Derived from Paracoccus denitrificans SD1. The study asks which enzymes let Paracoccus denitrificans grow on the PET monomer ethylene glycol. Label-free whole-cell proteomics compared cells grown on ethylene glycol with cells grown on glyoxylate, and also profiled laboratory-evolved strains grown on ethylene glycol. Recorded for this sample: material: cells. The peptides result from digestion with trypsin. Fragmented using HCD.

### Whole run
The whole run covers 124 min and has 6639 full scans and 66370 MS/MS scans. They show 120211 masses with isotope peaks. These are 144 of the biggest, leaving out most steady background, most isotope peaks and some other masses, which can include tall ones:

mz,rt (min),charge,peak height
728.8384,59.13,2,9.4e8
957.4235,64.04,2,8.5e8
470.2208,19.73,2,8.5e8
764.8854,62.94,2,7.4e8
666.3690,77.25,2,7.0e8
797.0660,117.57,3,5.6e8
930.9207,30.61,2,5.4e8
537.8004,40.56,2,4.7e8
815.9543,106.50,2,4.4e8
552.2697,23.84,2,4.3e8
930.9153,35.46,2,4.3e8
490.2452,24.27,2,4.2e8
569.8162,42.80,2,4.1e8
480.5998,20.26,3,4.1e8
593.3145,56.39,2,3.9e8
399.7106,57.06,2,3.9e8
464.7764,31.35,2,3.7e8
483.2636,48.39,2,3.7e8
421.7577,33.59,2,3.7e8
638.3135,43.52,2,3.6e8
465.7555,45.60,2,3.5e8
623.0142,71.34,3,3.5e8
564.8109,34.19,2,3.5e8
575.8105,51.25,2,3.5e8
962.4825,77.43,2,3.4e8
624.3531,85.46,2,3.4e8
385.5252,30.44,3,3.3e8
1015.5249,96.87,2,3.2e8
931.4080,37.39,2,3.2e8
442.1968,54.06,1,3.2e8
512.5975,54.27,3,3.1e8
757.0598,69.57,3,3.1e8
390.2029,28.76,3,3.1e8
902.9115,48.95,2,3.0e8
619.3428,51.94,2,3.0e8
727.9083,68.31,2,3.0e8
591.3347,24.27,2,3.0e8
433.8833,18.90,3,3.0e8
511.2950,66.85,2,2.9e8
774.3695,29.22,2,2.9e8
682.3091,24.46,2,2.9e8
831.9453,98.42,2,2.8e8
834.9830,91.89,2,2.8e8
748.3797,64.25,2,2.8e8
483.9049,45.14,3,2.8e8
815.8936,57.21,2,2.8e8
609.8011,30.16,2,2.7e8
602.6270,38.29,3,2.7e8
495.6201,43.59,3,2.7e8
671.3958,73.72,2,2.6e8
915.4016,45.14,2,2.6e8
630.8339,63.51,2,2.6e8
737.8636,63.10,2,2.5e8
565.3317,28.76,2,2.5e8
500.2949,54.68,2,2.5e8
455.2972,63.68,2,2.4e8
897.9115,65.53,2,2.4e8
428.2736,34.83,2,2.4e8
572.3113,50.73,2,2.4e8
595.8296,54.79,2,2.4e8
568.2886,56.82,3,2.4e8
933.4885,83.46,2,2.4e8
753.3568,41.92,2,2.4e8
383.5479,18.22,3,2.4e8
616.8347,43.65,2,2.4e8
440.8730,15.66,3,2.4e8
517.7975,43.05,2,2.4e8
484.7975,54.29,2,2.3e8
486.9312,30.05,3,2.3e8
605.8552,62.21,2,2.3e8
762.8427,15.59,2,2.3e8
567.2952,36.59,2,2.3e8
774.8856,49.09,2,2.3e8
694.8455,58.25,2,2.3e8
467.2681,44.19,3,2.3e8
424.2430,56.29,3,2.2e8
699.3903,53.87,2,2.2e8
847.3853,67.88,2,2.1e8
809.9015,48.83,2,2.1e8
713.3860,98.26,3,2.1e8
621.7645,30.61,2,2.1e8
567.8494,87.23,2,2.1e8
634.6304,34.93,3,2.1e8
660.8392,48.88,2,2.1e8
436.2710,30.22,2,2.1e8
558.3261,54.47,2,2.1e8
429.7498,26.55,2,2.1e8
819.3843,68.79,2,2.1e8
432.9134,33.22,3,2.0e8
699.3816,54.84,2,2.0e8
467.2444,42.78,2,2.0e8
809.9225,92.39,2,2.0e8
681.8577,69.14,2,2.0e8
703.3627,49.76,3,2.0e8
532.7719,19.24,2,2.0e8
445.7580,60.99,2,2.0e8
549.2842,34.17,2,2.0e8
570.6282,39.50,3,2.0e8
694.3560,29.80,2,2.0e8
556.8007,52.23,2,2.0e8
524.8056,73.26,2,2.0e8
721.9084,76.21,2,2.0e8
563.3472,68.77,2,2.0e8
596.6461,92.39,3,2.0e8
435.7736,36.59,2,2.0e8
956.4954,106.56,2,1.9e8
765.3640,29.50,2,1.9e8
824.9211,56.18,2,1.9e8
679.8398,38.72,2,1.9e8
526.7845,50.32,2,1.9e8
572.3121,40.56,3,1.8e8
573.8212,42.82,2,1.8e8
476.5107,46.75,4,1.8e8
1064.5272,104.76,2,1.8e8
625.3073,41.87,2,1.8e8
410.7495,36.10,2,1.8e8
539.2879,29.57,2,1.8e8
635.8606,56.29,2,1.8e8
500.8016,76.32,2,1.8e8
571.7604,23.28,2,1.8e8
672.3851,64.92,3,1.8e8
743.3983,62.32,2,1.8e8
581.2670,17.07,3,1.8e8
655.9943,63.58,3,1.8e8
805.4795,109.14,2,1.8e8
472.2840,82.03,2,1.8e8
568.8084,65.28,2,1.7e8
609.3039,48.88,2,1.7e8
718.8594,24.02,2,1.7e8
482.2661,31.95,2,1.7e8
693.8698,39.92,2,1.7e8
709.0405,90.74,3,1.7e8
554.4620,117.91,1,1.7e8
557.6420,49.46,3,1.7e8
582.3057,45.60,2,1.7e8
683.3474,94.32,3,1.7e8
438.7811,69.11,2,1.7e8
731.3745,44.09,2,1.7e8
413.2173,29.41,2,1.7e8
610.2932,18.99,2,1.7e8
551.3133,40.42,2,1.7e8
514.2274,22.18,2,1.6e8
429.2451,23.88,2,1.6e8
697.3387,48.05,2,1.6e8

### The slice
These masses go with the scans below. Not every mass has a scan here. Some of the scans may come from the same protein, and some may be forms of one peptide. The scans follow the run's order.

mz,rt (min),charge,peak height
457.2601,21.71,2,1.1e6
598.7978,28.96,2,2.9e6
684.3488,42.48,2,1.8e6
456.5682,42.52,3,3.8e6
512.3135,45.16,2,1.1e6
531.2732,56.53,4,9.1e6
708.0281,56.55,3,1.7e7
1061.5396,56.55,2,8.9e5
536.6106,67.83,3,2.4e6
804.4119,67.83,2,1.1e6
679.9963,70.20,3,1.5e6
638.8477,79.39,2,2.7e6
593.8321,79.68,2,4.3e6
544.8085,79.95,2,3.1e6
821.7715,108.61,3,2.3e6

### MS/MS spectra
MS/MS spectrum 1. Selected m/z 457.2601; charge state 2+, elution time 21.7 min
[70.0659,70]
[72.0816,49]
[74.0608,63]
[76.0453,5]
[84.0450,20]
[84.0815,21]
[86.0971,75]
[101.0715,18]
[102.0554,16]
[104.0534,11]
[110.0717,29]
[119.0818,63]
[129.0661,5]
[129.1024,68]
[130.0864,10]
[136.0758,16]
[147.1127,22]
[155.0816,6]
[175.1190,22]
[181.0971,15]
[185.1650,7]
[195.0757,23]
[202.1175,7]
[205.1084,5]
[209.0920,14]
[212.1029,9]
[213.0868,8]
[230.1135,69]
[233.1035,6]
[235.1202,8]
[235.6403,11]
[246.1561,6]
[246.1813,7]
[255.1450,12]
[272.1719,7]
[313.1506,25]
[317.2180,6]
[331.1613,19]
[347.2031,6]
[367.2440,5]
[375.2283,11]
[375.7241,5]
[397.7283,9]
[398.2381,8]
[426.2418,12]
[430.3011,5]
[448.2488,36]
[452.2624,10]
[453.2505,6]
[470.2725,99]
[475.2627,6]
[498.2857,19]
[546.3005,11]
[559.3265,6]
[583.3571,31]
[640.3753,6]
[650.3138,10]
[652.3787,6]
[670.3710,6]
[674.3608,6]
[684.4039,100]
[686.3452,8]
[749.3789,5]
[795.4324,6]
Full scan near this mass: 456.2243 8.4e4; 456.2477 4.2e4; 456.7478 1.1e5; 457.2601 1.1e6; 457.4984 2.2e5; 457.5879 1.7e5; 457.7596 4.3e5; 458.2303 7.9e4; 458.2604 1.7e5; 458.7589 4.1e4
Candidate: TQTLPTPR
How sure: 99%
Other contenders: none close
Ions assigned:
| m/z | ion |
|---|---|
| 70.0659 | immonium P |
| 74.0608 | a(1) |
| 84.0450 | immonium Q-17 |
| 86.0971 | immonium L/I |
| 101.0715 | immonium Q |
| 175.1190 | y(1) |
| 202.1175 | a(2) |
| 212.1029 | b(2)-18 |
| 213.0868 | b(2)-17 |
| 230.1135 | b(2) |
| 235.6403 | y(4)^2 |
| 255.1450 | y(2)-17 |
| 272.1719 | y(2) |
| 313.1506 | b(3)-18 |
| 331.1613 | b(3) |
| 397.7283 | y(7)-18^2 |
| 448.2488 | p-18^2 |
| 452.2624 | y(4)-18 |
| 453.2505 | y(4)-17 |
| 470.2725 | y(4) |
| 583.3571 | y(5) |
| 684.4039 | y(6) |
| 795.4324 | y(7)-17 |

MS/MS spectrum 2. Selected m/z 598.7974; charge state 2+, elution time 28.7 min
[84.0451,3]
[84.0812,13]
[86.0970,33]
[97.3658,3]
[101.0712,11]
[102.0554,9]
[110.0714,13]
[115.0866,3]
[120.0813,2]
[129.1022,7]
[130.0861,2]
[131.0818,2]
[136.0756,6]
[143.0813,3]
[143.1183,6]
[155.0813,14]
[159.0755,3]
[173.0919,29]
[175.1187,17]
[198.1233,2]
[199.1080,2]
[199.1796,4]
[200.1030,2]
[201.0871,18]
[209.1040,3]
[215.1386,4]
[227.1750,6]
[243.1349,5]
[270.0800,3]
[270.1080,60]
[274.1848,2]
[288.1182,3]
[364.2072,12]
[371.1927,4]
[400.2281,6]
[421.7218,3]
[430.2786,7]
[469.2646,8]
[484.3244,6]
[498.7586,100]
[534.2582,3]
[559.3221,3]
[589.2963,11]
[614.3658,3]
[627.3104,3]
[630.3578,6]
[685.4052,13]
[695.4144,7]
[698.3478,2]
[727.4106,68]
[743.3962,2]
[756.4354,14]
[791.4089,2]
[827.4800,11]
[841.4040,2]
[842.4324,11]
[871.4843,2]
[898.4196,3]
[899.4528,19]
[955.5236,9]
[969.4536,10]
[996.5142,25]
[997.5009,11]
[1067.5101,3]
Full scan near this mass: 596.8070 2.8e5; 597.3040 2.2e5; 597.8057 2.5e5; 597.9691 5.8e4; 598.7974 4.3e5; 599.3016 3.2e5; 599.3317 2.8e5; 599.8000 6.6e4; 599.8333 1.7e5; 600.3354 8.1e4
Candidate: AEPGDPAELAAR
How sure: 99%
Other contenders: none close
Ions assigned:
| m/z | ion |
|---|---|
| 84.0451 | immonium E-18 |
| 86.0970 | immonium L/I |
| 102.0554 | immonium E |
| 115.0866 | internal AA-28 |
| 143.0813 | internal AA |
| 155.0813 | internal PG |
| 173.0919 | a(2) |
| 175.1187 | y(1) |
| 201.0871 | b(2) |
| 215.1386 | internal EL-28 |
| 243.1349 | internal EL |
| 270.1080 | internal PGD |
| 364.2072 | y(7)^2 |
| 421.7218 | y(8)^2 |
| 430.2786 | y(4) |
| 498.7586 | y(10)^2 |
| 559.3221 | y(5) |
| 630.3578 | y(6) |
| 727.4106 | y(7) |
| 842.4324 | y(8) |
| 899.4528 | y(9) |
| 996.5142 | y(10) |

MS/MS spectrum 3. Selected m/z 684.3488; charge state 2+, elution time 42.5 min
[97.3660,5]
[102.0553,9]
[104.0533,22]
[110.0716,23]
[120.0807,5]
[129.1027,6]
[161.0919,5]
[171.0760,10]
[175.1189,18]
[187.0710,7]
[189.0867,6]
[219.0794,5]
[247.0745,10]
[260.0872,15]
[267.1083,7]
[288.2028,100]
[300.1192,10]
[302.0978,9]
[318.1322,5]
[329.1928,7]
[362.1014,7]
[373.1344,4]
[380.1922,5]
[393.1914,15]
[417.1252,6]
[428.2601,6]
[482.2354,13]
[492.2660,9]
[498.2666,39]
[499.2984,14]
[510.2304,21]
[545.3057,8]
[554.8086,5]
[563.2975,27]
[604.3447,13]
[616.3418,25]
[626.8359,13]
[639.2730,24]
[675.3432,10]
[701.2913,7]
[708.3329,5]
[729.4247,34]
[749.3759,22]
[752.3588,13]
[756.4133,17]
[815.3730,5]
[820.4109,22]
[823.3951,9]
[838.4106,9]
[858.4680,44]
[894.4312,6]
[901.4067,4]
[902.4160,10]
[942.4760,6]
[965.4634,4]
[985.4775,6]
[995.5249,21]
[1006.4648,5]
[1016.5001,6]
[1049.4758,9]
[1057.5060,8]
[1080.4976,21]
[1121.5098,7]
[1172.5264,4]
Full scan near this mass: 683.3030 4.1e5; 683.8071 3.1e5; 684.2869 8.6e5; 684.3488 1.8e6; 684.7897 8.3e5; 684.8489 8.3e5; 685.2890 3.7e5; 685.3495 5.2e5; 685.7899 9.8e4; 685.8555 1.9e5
Candidate: DGSLHEIAAADLR
How sure: 99%
Other contenders: none close
Ions assigned:
| m/z | ion |
|---|---|
| 102.0553 | immonium E |
| 110.0716 | immonium H |
| 175.1189 | y(1) |
| 187.0710 | internal AD |
| 260.0872 | b(3) |
| 267.1083 | internal HE |
| 288.2028 | y(2) |
| 380.1922 | internal LHE |
| 482.2354 | a(5) |
| 498.2666 | y(9)^2 |
| 510.2304 | b(5) |
| 545.3057 | y(5) |
| 554.8086 | y(10)^2 |
| 616.3418 | y(6) |
| 626.8359 | y(12)^2 |
| 639.2730 | b(6) |
| 675.3432 | p-18^2 |
| 729.4247 | y(7) |
| 752.3588 | b(7) |
| 823.3951 | b(8) |
| 858.4680 | y(8) |
| 894.4312 | b(9) |
| 965.4634 | b(10) |
| 995.5249 | y(9) |
| 1080.4976 | b(11) |
Likely interfering peptide: MDDGEAWAVAM[+15.9949]R (2+, m/z 684.29): b(2) 247.0745, b(3) 362.1014, y(3) 393.1914, y(5) 563.2975, y(6) 749.3759, y(7) 820.4109, y(10) 1121.5098

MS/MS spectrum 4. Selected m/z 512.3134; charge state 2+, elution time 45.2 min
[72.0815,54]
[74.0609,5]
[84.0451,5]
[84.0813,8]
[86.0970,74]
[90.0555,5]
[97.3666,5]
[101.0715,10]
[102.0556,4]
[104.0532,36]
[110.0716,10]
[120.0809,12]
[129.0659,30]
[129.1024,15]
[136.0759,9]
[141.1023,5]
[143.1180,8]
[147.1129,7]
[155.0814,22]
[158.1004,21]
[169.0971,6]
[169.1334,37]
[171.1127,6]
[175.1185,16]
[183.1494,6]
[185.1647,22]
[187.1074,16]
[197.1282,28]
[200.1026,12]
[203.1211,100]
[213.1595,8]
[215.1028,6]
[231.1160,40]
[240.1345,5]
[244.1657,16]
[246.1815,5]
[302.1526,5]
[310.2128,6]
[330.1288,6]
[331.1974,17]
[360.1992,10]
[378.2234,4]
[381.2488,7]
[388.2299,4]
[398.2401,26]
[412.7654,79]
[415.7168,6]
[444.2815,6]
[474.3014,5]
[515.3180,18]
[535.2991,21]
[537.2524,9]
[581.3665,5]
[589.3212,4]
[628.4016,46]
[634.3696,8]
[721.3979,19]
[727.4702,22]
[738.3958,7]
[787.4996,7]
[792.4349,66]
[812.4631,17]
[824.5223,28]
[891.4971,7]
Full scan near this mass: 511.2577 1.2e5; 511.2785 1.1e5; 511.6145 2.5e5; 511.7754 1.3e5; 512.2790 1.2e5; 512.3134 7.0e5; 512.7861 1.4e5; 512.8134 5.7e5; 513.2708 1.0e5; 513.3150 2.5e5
Candidate: AGAPVLAISPK
How sure: 99%
Other contenders: none close
Ions assigned:
| m/z | ion |
|---|---|
| 72.0815 | immonium V |
| 84.0813 | immonium K-17 |
| 86.0970 | immonium L/I |
| 101.0715 | a(2) |
| 129.0659 | b(2) |
| 129.1024 | y(1)-18 |
| 147.1129 | y(1) |
| 200.1026 | b(3) |
| 244.1657 | y(2) |
| 310.2128 | internal PVL |
| 331.1974 | y(3) |
| 381.2488 | internal APVL |
| 412.7654 | y(8)^2 |
| 444.2815 | y(4) |
| 515.3180 | y(5) |
| 581.3665 | internal PVLAIS |
| 628.4016 | y(6) |
| 727.4702 | y(7) |
| 824.5223 | y(8) |
Likely interfering peptide: MVASVFVNR (2+, m/z 511.78): y(1) 175.1185, b(2) 231.1160, b(3) 302.1526, y(3) 388.2299, y(4) 535.2991, y(5) 634.3696, y(6) 721.3979, y(7) 792.4349

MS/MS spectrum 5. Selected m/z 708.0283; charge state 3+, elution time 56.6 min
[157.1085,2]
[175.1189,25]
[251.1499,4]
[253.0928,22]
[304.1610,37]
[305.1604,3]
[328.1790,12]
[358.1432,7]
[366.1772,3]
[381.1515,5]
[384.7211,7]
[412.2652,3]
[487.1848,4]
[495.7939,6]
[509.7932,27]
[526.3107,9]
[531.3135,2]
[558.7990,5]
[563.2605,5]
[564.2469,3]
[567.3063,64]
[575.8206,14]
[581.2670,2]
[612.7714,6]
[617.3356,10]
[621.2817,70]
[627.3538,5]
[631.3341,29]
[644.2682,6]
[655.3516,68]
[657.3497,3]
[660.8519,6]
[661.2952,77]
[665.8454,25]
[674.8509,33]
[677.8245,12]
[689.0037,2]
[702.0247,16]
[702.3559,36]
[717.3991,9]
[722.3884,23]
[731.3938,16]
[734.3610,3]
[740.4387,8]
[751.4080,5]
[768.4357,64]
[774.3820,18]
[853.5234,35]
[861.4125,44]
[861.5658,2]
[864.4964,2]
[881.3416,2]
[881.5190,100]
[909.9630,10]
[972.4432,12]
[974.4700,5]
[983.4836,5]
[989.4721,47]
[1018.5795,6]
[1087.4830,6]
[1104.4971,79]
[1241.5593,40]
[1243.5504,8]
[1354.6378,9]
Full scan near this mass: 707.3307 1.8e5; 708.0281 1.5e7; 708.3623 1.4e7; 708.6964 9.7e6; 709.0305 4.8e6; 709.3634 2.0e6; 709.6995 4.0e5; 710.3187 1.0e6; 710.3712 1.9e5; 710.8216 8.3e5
Candidate: RAALNEIIHDQSLPMEER
How sure: 99%
Other contenders: none close
Ions assigned:
| m/z | ion |
|---|---|
| 157.1085 | y(1)-18 |
| 175.1189 | y(1) |
| 251.1499 | internal IH |
| 253.0928 | internal HD |
| 304.1610 | y(2) |
| 328.1790 | b(6)^2 |
| 358.1432 | internal PME |
| 366.1772 | internal IHD |
| 381.1515 | internal HDQ |
| 384.7211 | b(7)^2 |
| 412.2652 | b(4) |
| 487.1848 | internal PMEE |
| 509.7932 | b(9)^2 |
| 526.3107 | b(5) |
| 564.2469 | y(4) |
| 567.3063 | b(10)^2 |
| 612.7714 | y(10)-17^2 |
| 621.2817 | y(10)^2 |
| 627.3538 | a(6) |
| 631.3341 | b(11)^2 |
| 644.2682 | y(5)-17 |
| 655.3516 | b(6) |
| 661.2952 | y(5) |
| 665.8454 | b(12)-18^2 |
| 674.8509 | b(12)^2 |
| 677.8245 | y(11)^2 |
| 702.0247 | p-18^3 |
| 702.3559 | p-17^3 |
| 722.3884 | b(13)-18^2 |
| 731.3938 | b(13)^2 |
| 734.3610 | y(12)^2 |
| 740.4387 | a(7) |
| 751.4080 | b(7)-17 |
| 768.4357 | b(7) |
| 774.3820 | y(6) |
| 853.5234 | a(8) |
| 861.4125 | y(7) |
| 864.4964 | b(8)-17 |
| 881.5190 | b(8) |
| 909.9630 | b(16)^2 |
| 972.4432 | y(8)-17 |
| 983.4836 | y(17)^2 |
| 989.4721 | y(8) |
| 1018.5795 | b(9) |
| 1104.4971 | y(9) |
| 1241.5593 | y(10) |
| 1354.6378 | y(11) |

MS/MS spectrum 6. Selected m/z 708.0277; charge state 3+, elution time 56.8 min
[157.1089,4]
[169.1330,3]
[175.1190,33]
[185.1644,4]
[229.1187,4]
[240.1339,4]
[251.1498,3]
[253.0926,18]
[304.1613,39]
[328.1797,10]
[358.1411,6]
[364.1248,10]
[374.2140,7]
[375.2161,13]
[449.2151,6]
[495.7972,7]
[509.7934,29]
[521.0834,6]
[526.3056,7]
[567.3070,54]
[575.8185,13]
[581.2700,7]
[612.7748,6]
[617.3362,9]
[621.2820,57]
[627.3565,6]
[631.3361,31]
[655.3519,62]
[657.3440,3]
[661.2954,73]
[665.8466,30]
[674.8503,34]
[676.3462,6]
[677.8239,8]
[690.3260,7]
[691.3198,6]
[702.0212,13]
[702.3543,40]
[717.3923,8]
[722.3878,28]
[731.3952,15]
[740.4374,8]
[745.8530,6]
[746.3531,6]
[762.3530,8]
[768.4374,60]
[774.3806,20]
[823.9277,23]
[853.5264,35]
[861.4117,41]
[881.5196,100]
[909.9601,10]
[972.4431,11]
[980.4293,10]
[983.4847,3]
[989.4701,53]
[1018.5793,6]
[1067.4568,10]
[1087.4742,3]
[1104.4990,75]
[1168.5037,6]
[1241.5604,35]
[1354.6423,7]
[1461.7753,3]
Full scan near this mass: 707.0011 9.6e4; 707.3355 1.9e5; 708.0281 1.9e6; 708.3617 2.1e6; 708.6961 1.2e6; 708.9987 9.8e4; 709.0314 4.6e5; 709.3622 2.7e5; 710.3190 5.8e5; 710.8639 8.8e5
The same precursor as scan 5 and at about the same time. Shared peaks include scan 5's y(7), y(8), y(9), y(10), y(10)^2, y(11), y(11)^2 and y(17)^2.
Candidate: RAALNEIIHDQSLPMEER
How sure: 99%
Other contenders: none close
Ions assigned:
| m/z | ion |
|---|---|
| 157.1089 | y(1)-18 |
| 175.1190 | y(1) |
| 251.1498 | internal IH |
| 253.0926 | internal HD |
| 304.1613 | y(2) |
| 328.1797 | b(6)^2 |
| 358.1411 | internal PME |
| 509.7934 | b(9)^2 |
| 526.3056 | b(5) |
| 567.3070 | b(10)^2 |
| 612.7748 | y(10)-17^2 |
| 621.2820 | y(10)^2 |
| 627.3565 | a(6) |
| 631.3361 | b(11)^2 |
| 655.3519 | b(6) |
| 661.2954 | y(5) |
| 665.8466 | b(12)-18^2 |
| 674.8503 | b(12)^2 |
| 677.8239 | y(11)^2 |
| 702.0212 | p-18^3 |
| 702.3543 | p-17^3 |
| 722.3878 | b(13)-18^2 |
| 731.3952 | b(13)^2 |
| 740.4374 | a(7) |
| 768.4374 | b(7) |
| 774.3806 | y(6) |
| 853.5264 | a(8) |
| 861.4117 | y(7) |
| 881.5196 | b(8) |
| 909.9601 | b(16)^2 |
| 972.4431 | y(8)-17 |
| 983.4847 | y(17)^2 |
| 989.4701 | y(8) |
| 1018.5793 | b(9) |
| 1087.4742 | y(9)-17 |
| 1104.4990 | y(9) |
| 1241.5604 | y(10) |
| 1354.6423 | y(11) |
| 1461.7753 | b(13) |

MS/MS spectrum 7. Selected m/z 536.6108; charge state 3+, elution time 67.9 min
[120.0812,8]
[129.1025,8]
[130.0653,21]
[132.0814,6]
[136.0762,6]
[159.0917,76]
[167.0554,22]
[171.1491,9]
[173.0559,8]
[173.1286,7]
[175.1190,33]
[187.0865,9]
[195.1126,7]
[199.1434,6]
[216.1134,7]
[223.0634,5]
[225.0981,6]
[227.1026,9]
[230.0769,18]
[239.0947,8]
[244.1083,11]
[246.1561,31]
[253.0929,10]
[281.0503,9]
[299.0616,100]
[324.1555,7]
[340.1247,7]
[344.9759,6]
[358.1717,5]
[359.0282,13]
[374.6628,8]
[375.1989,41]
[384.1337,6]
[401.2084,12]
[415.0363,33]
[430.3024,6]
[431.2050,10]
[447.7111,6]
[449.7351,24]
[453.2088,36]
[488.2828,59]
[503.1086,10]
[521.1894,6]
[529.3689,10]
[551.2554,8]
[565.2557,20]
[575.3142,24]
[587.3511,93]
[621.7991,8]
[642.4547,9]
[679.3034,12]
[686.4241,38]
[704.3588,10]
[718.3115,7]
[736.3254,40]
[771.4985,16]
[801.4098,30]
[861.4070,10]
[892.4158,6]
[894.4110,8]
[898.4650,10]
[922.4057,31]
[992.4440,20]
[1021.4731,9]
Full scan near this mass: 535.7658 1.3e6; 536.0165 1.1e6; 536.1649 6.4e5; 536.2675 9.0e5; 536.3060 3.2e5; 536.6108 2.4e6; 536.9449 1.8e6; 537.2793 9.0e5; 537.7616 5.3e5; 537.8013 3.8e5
Candidate: HSDLPEGWVVIEAR
How sure: 99%
Other contenders: none close
Ions assigned:
| m/z | ion |
|---|---|
| 159.0917 | immonium W |
| 171.1491 | internal VV-28 |
| 175.1190 | y(1) |
| 199.1434 | internal VV |
| 216.1134 | internal GW-28 |
| 225.0981 | b(2) |
| 227.1026 | internal PE |
| 244.1083 | internal GW |
| 246.1561 | y(2) |
| 340.1247 | b(3) |
| 358.1717 | y(3)-17 |
| 375.1989 | y(3) |
| 453.2088 | b(4) |
| 488.2828 | y(4) |
| 587.3511 | y(5) |
| 679.3034 | b(6) |
| 686.4241 | y(6) |
| 718.3115 | b(7)-18 |
| 736.3254 | b(7) |
| 894.4110 | a(8) |
| 922.4057 | b(8) |
| 1021.4731 | b(9) |
Likely interfering peptide: DHMHLNLMHLPPESLAER (4+, m/z 535.77): b(2) 253.0929, b(3) 384.1337, b(4) 521.1894, y(5) 575.3142, y(6) 704.3588, y(7) 801.4098, b(7) 861.4070, y(8) 898.4650, b(8) 992.4440

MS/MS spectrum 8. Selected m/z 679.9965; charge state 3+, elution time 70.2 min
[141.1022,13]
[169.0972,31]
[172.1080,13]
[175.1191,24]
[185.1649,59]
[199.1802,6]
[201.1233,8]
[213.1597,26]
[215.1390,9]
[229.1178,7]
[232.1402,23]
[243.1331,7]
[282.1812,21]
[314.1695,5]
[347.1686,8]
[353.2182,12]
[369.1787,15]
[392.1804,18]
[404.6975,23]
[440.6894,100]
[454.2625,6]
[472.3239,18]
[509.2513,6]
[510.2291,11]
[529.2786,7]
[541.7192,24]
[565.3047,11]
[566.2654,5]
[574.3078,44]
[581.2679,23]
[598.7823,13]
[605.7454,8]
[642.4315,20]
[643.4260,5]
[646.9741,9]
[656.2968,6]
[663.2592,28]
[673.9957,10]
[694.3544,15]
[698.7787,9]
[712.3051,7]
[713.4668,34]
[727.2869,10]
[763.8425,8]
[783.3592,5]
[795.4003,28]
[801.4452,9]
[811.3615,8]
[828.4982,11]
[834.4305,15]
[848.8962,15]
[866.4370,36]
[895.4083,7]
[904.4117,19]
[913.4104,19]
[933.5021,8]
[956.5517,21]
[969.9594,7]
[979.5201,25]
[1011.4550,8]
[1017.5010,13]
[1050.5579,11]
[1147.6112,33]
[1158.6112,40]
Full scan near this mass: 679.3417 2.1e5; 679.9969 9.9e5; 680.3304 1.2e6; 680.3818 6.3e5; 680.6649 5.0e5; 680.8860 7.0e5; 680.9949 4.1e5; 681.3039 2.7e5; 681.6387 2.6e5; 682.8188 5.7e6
Candidate: no reliable match

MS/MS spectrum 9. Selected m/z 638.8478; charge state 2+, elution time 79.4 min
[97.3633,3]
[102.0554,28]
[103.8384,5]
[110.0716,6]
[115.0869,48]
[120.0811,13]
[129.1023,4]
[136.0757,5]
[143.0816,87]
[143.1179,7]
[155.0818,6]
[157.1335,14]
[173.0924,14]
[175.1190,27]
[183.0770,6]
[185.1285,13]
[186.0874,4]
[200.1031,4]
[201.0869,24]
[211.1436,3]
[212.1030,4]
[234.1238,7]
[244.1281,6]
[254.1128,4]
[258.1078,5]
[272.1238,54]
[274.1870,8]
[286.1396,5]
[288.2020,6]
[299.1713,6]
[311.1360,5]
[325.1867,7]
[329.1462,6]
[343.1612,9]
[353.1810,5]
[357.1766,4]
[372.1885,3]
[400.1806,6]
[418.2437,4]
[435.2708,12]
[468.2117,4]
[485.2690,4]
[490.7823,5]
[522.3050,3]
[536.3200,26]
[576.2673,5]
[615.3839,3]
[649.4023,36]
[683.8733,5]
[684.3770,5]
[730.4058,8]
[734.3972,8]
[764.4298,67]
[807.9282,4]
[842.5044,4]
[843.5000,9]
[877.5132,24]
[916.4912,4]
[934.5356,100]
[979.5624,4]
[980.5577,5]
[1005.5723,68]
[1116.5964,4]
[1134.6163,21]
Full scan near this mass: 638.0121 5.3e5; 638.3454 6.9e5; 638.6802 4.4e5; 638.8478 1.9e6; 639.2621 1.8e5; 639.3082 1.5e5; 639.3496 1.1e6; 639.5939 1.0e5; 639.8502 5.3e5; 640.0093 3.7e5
Candidate: AAEAGLDLTFLR
How sure: 99%
Other contenders: none close
Ions assigned:
| m/z | ion |
|---|---|
| 102.0554 | immonium E |
| 115.0869 | a(2) |
| 120.0811 | immonium F |
| 143.0816 | b(2) |
| 173.0924 | internal AE-28 |
| 175.1190 | y(1) |
| 183.0770 | internal AE-18 |
| 201.0869 | internal AE |
| 244.1281 | a(3) |
| 254.1128 | b(3)-18 |
| 258.1078 | internal EAG |
| 272.1238 | b(3) |
| 286.1396 | internal GLD |
| 288.2020 | y(2) |
| 329.1462 | internal AEAG |
| 343.1612 | b(4) |
| 357.1766 | internal AGLD |
| 372.1885 | a(5) |
| 400.1806 | b(5) |
| 418.2437 | y(3)-17 |
| 435.2708 | y(3) |
| 536.3200 | y(4) |
| 649.4023 | y(5) |
| 764.4298 | y(6) |
| 877.5132 | y(7) |
| 934.5356 | y(8) |
| 1005.5723 | y(9) |
| 1116.5964 | y(10)-18 |
| 1134.6163 | y(10) |

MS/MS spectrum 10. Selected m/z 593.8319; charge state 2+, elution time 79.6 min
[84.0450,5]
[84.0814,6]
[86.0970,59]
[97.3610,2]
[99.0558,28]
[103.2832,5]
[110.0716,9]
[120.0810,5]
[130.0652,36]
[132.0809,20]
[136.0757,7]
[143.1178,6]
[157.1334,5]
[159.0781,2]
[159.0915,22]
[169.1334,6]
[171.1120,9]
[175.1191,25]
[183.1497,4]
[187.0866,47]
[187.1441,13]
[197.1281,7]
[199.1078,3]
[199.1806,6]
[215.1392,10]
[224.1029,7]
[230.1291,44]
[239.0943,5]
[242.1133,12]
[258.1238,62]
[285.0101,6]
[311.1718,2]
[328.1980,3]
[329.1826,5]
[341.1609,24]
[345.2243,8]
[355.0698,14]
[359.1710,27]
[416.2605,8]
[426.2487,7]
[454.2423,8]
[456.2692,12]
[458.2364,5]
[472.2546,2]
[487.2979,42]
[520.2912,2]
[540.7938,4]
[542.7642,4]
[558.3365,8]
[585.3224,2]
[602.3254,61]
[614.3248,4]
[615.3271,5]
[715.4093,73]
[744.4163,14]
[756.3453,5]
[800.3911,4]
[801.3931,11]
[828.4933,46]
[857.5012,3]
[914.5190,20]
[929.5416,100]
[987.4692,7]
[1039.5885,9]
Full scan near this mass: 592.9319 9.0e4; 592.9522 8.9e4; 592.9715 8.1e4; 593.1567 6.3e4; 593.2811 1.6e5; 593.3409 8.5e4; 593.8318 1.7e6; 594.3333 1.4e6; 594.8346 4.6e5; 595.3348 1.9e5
Candidate: AWTLIDAAGLR
How sure: 99%
Other contenders: none close
Ions assigned:
| m/z | ion |
|---|---|
| 86.0970 | immonium L/I |
| 143.1178 | internal GL-28 |
| 159.0915 | immonium W |
| 171.1120 | internal GL |
| 175.1191 | y(1) |
| 187.1441 | internal TL-28 |
| 197.1281 | internal TL-18 |
| 215.1392 | internal TL |
| 230.1291 | a(2) |
| 258.1238 | b(2) |
| 328.1980 | y(3)-17 |
| 341.1609 | b(3)-18 |
| 345.2243 | y(3) |
| 359.1710 | b(3) |
| 416.2605 | y(4) |
| 454.2423 | b(4)-18 |
| 456.2692 | y(9)-18^2 |
| 472.2546 | b(4) |
| 487.2979 | y(5) |
| 585.3224 | p-17^2 |
| 602.3254 | y(6) |
| 715.4093 | y(7) |
| 828.4933 | y(8) |
| 929.5416 | y(9) |
Likely interfering peptide: TGIGLWAQLAR (2+, m/z 593.34): b(2) 159.0781, b(4) 329.1826, y(5) 558.3365, y(6) 744.4163, y(7) 857.5012, y(8) 914.5190

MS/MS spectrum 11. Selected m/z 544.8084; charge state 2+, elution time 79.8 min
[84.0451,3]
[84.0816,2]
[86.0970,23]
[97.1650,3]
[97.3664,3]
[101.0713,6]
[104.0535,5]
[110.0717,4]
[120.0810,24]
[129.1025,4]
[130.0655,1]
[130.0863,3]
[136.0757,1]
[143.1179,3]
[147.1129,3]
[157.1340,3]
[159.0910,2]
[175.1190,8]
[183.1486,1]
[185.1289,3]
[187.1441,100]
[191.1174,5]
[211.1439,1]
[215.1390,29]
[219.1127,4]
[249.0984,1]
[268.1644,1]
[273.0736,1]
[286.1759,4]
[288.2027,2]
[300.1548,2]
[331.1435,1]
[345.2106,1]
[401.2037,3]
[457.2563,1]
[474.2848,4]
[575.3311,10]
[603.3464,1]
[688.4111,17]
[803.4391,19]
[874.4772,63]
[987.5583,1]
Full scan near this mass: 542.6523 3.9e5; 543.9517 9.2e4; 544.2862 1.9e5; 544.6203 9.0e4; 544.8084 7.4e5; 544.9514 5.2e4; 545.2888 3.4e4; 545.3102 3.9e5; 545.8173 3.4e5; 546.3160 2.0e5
Candidate: TLADLTWLR
How sure: 99%
Other contenders: none close
Ions assigned:
| m/z | ion |
|---|---|
| 86.0970 | immonium L/I |
| 157.1340 | internal LA-28 |
| 159.0910 | immonium W |
| 175.1190 | y(1) |
| 185.1289 | internal LA |
| 187.1441 | a(2) |
| 215.1390 | b(2) |
| 268.1644 | b(3)-18 |
| 286.1759 | b(3) |
| 288.2027 | y(2) |
| 300.1548 | internal LAD |
| 401.2037 | b(4) |
| 457.2563 | y(3)-17 |
| 474.2848 | y(3) |
| 575.3311 | y(4) |
| 688.4111 | y(5) |
| 803.4391 | y(6) |
| 874.4772 | y(7) |
| 987.5583 | y(8) |

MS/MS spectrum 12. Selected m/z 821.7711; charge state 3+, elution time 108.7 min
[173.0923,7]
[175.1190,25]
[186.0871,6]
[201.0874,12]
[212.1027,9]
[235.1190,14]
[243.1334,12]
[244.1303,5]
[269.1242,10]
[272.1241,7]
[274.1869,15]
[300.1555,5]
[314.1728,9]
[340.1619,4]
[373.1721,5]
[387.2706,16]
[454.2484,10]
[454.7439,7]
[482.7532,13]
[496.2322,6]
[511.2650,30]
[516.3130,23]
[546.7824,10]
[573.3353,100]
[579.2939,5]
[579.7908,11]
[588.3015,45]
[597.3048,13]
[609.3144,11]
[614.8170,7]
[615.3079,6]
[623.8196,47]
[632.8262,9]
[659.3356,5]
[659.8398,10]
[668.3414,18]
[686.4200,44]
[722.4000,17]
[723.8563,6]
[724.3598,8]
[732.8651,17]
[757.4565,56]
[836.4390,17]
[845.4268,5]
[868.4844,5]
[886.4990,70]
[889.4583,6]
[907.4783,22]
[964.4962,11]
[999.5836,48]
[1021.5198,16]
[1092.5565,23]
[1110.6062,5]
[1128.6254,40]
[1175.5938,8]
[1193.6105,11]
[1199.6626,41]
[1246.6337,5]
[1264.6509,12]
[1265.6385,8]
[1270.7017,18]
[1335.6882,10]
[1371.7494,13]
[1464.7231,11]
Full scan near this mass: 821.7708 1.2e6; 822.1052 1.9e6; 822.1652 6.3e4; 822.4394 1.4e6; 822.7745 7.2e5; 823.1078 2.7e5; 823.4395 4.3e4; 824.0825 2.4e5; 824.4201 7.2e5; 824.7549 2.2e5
Candidate: HPNFLLNAGGATAAELEALGELVR
How sure: 99%
Other contenders: none close
Ions assigned:
| m/z | ion |
|---|---|
| 173.0923 | internal AT |
| 175.1190 | y(1) |
| 186.0871 | internal NA |
| 201.0874 | internal AE |
| 212.1027 | internal PN |
| 235.1190 | b(2) |
| 243.1334 | internal EL |
| 244.1303 | internal ATA |
| 272.1241 | internal AAE |
| 274.1869 | y(2) |
| 300.1555 | internal LGE |
| 314.1728 | internal AEL |
| 373.1721 | internal TAAE |
| 387.2706 | y(3) |
| 482.7532 | b(9)^2 |
| 496.2322 | b(4) |
| 511.2650 | b(10)^2 |
| 516.3130 | y(4) |
| 546.7824 | b(11)^2 |
| 573.3353 | y(5) |
| 588.3015 | b(12)-18^2 |
| 597.3048 | b(12)^2 |
| 609.3144 | b(5) |
| 623.8196 | b(13)-18^2 |
| 632.8262 | b(13)^2 |
| 659.3356 | b(14)-18^2 |
| 668.3414 | b(14)^2 |
| 686.4200 | y(6) |
| 722.4000 | b(6) |
| 723.8563 | b(15)-18^2 |
| 724.3598 | b(15)-18^2 13C |
| 732.8651 | b(15)^2 |
| 757.4565 | y(7) |
| 836.4390 | b(7) |
| 868.4844 | y(8)-18 |
| 886.4990 | y(8) |
| 907.4783 | b(8) |
| 964.4962 | b(9) |
| 999.5836 | y(9) |
| 1021.5198 | b(10) |
| 1092.5565 | b(11) |
| 1110.6062 | y(10)-18 |
| 1128.6254 | y(10) |
| 1175.5938 | b(12)-18 |
| 1193.6105 | b(12) |
| 1199.6626 | y(11) |
| 1246.6337 | b(13)-18 |
| 1264.6509 | b(13) |
| 1270.7017 | y(12) |
| 1335.6882 | b(14) |
| 1371.7494 | y(13) |
| 1464.7231 | b(15) |

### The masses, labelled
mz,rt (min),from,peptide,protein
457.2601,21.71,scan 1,TQTLPTPR,murB
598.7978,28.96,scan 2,AEPGDPAELAAR,murB
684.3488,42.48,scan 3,DGSLHEIAAADLR,murB
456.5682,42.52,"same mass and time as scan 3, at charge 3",DGSLHEIAAADLR,murB
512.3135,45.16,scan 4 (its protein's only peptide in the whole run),AGAPVLAISPK,"Transcriptional regulator, RpiR family (A1BB20) (rests on one peptide)"
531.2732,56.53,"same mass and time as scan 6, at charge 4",RAALNEIIHDQSLPMEER,rpsN
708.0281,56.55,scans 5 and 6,RAALNEIIHDQSLPMEER,rpsN
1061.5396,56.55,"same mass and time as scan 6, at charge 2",RAALNEIIHDQSLPMEER,rpsN
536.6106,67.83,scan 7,HSDLPEGWVVIEAR,murB
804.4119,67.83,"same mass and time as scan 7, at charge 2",HSDLPEGWVVIEAR,murB
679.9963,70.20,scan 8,not assigned,-
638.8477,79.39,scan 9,AAEAGLDLTFLR,murB
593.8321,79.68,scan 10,AWTLIDAAGLR,murB
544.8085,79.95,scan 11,TLADLTWLR,murB
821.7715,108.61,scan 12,HPNFLLNAGGATAAELEALGELVR,murB

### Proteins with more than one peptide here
- Scans 1, 2, 3, 7, 9, 10, 11 and 12: 8 peptides of UDP-N-acetylenolpyruvoylglucosamine reductase (murB, A1BAL1). These scans cover residues 2-9, 17-25, 107-118, 152-164, 169-182, 185-196, 239-249 and 262-285 of its 306 residues.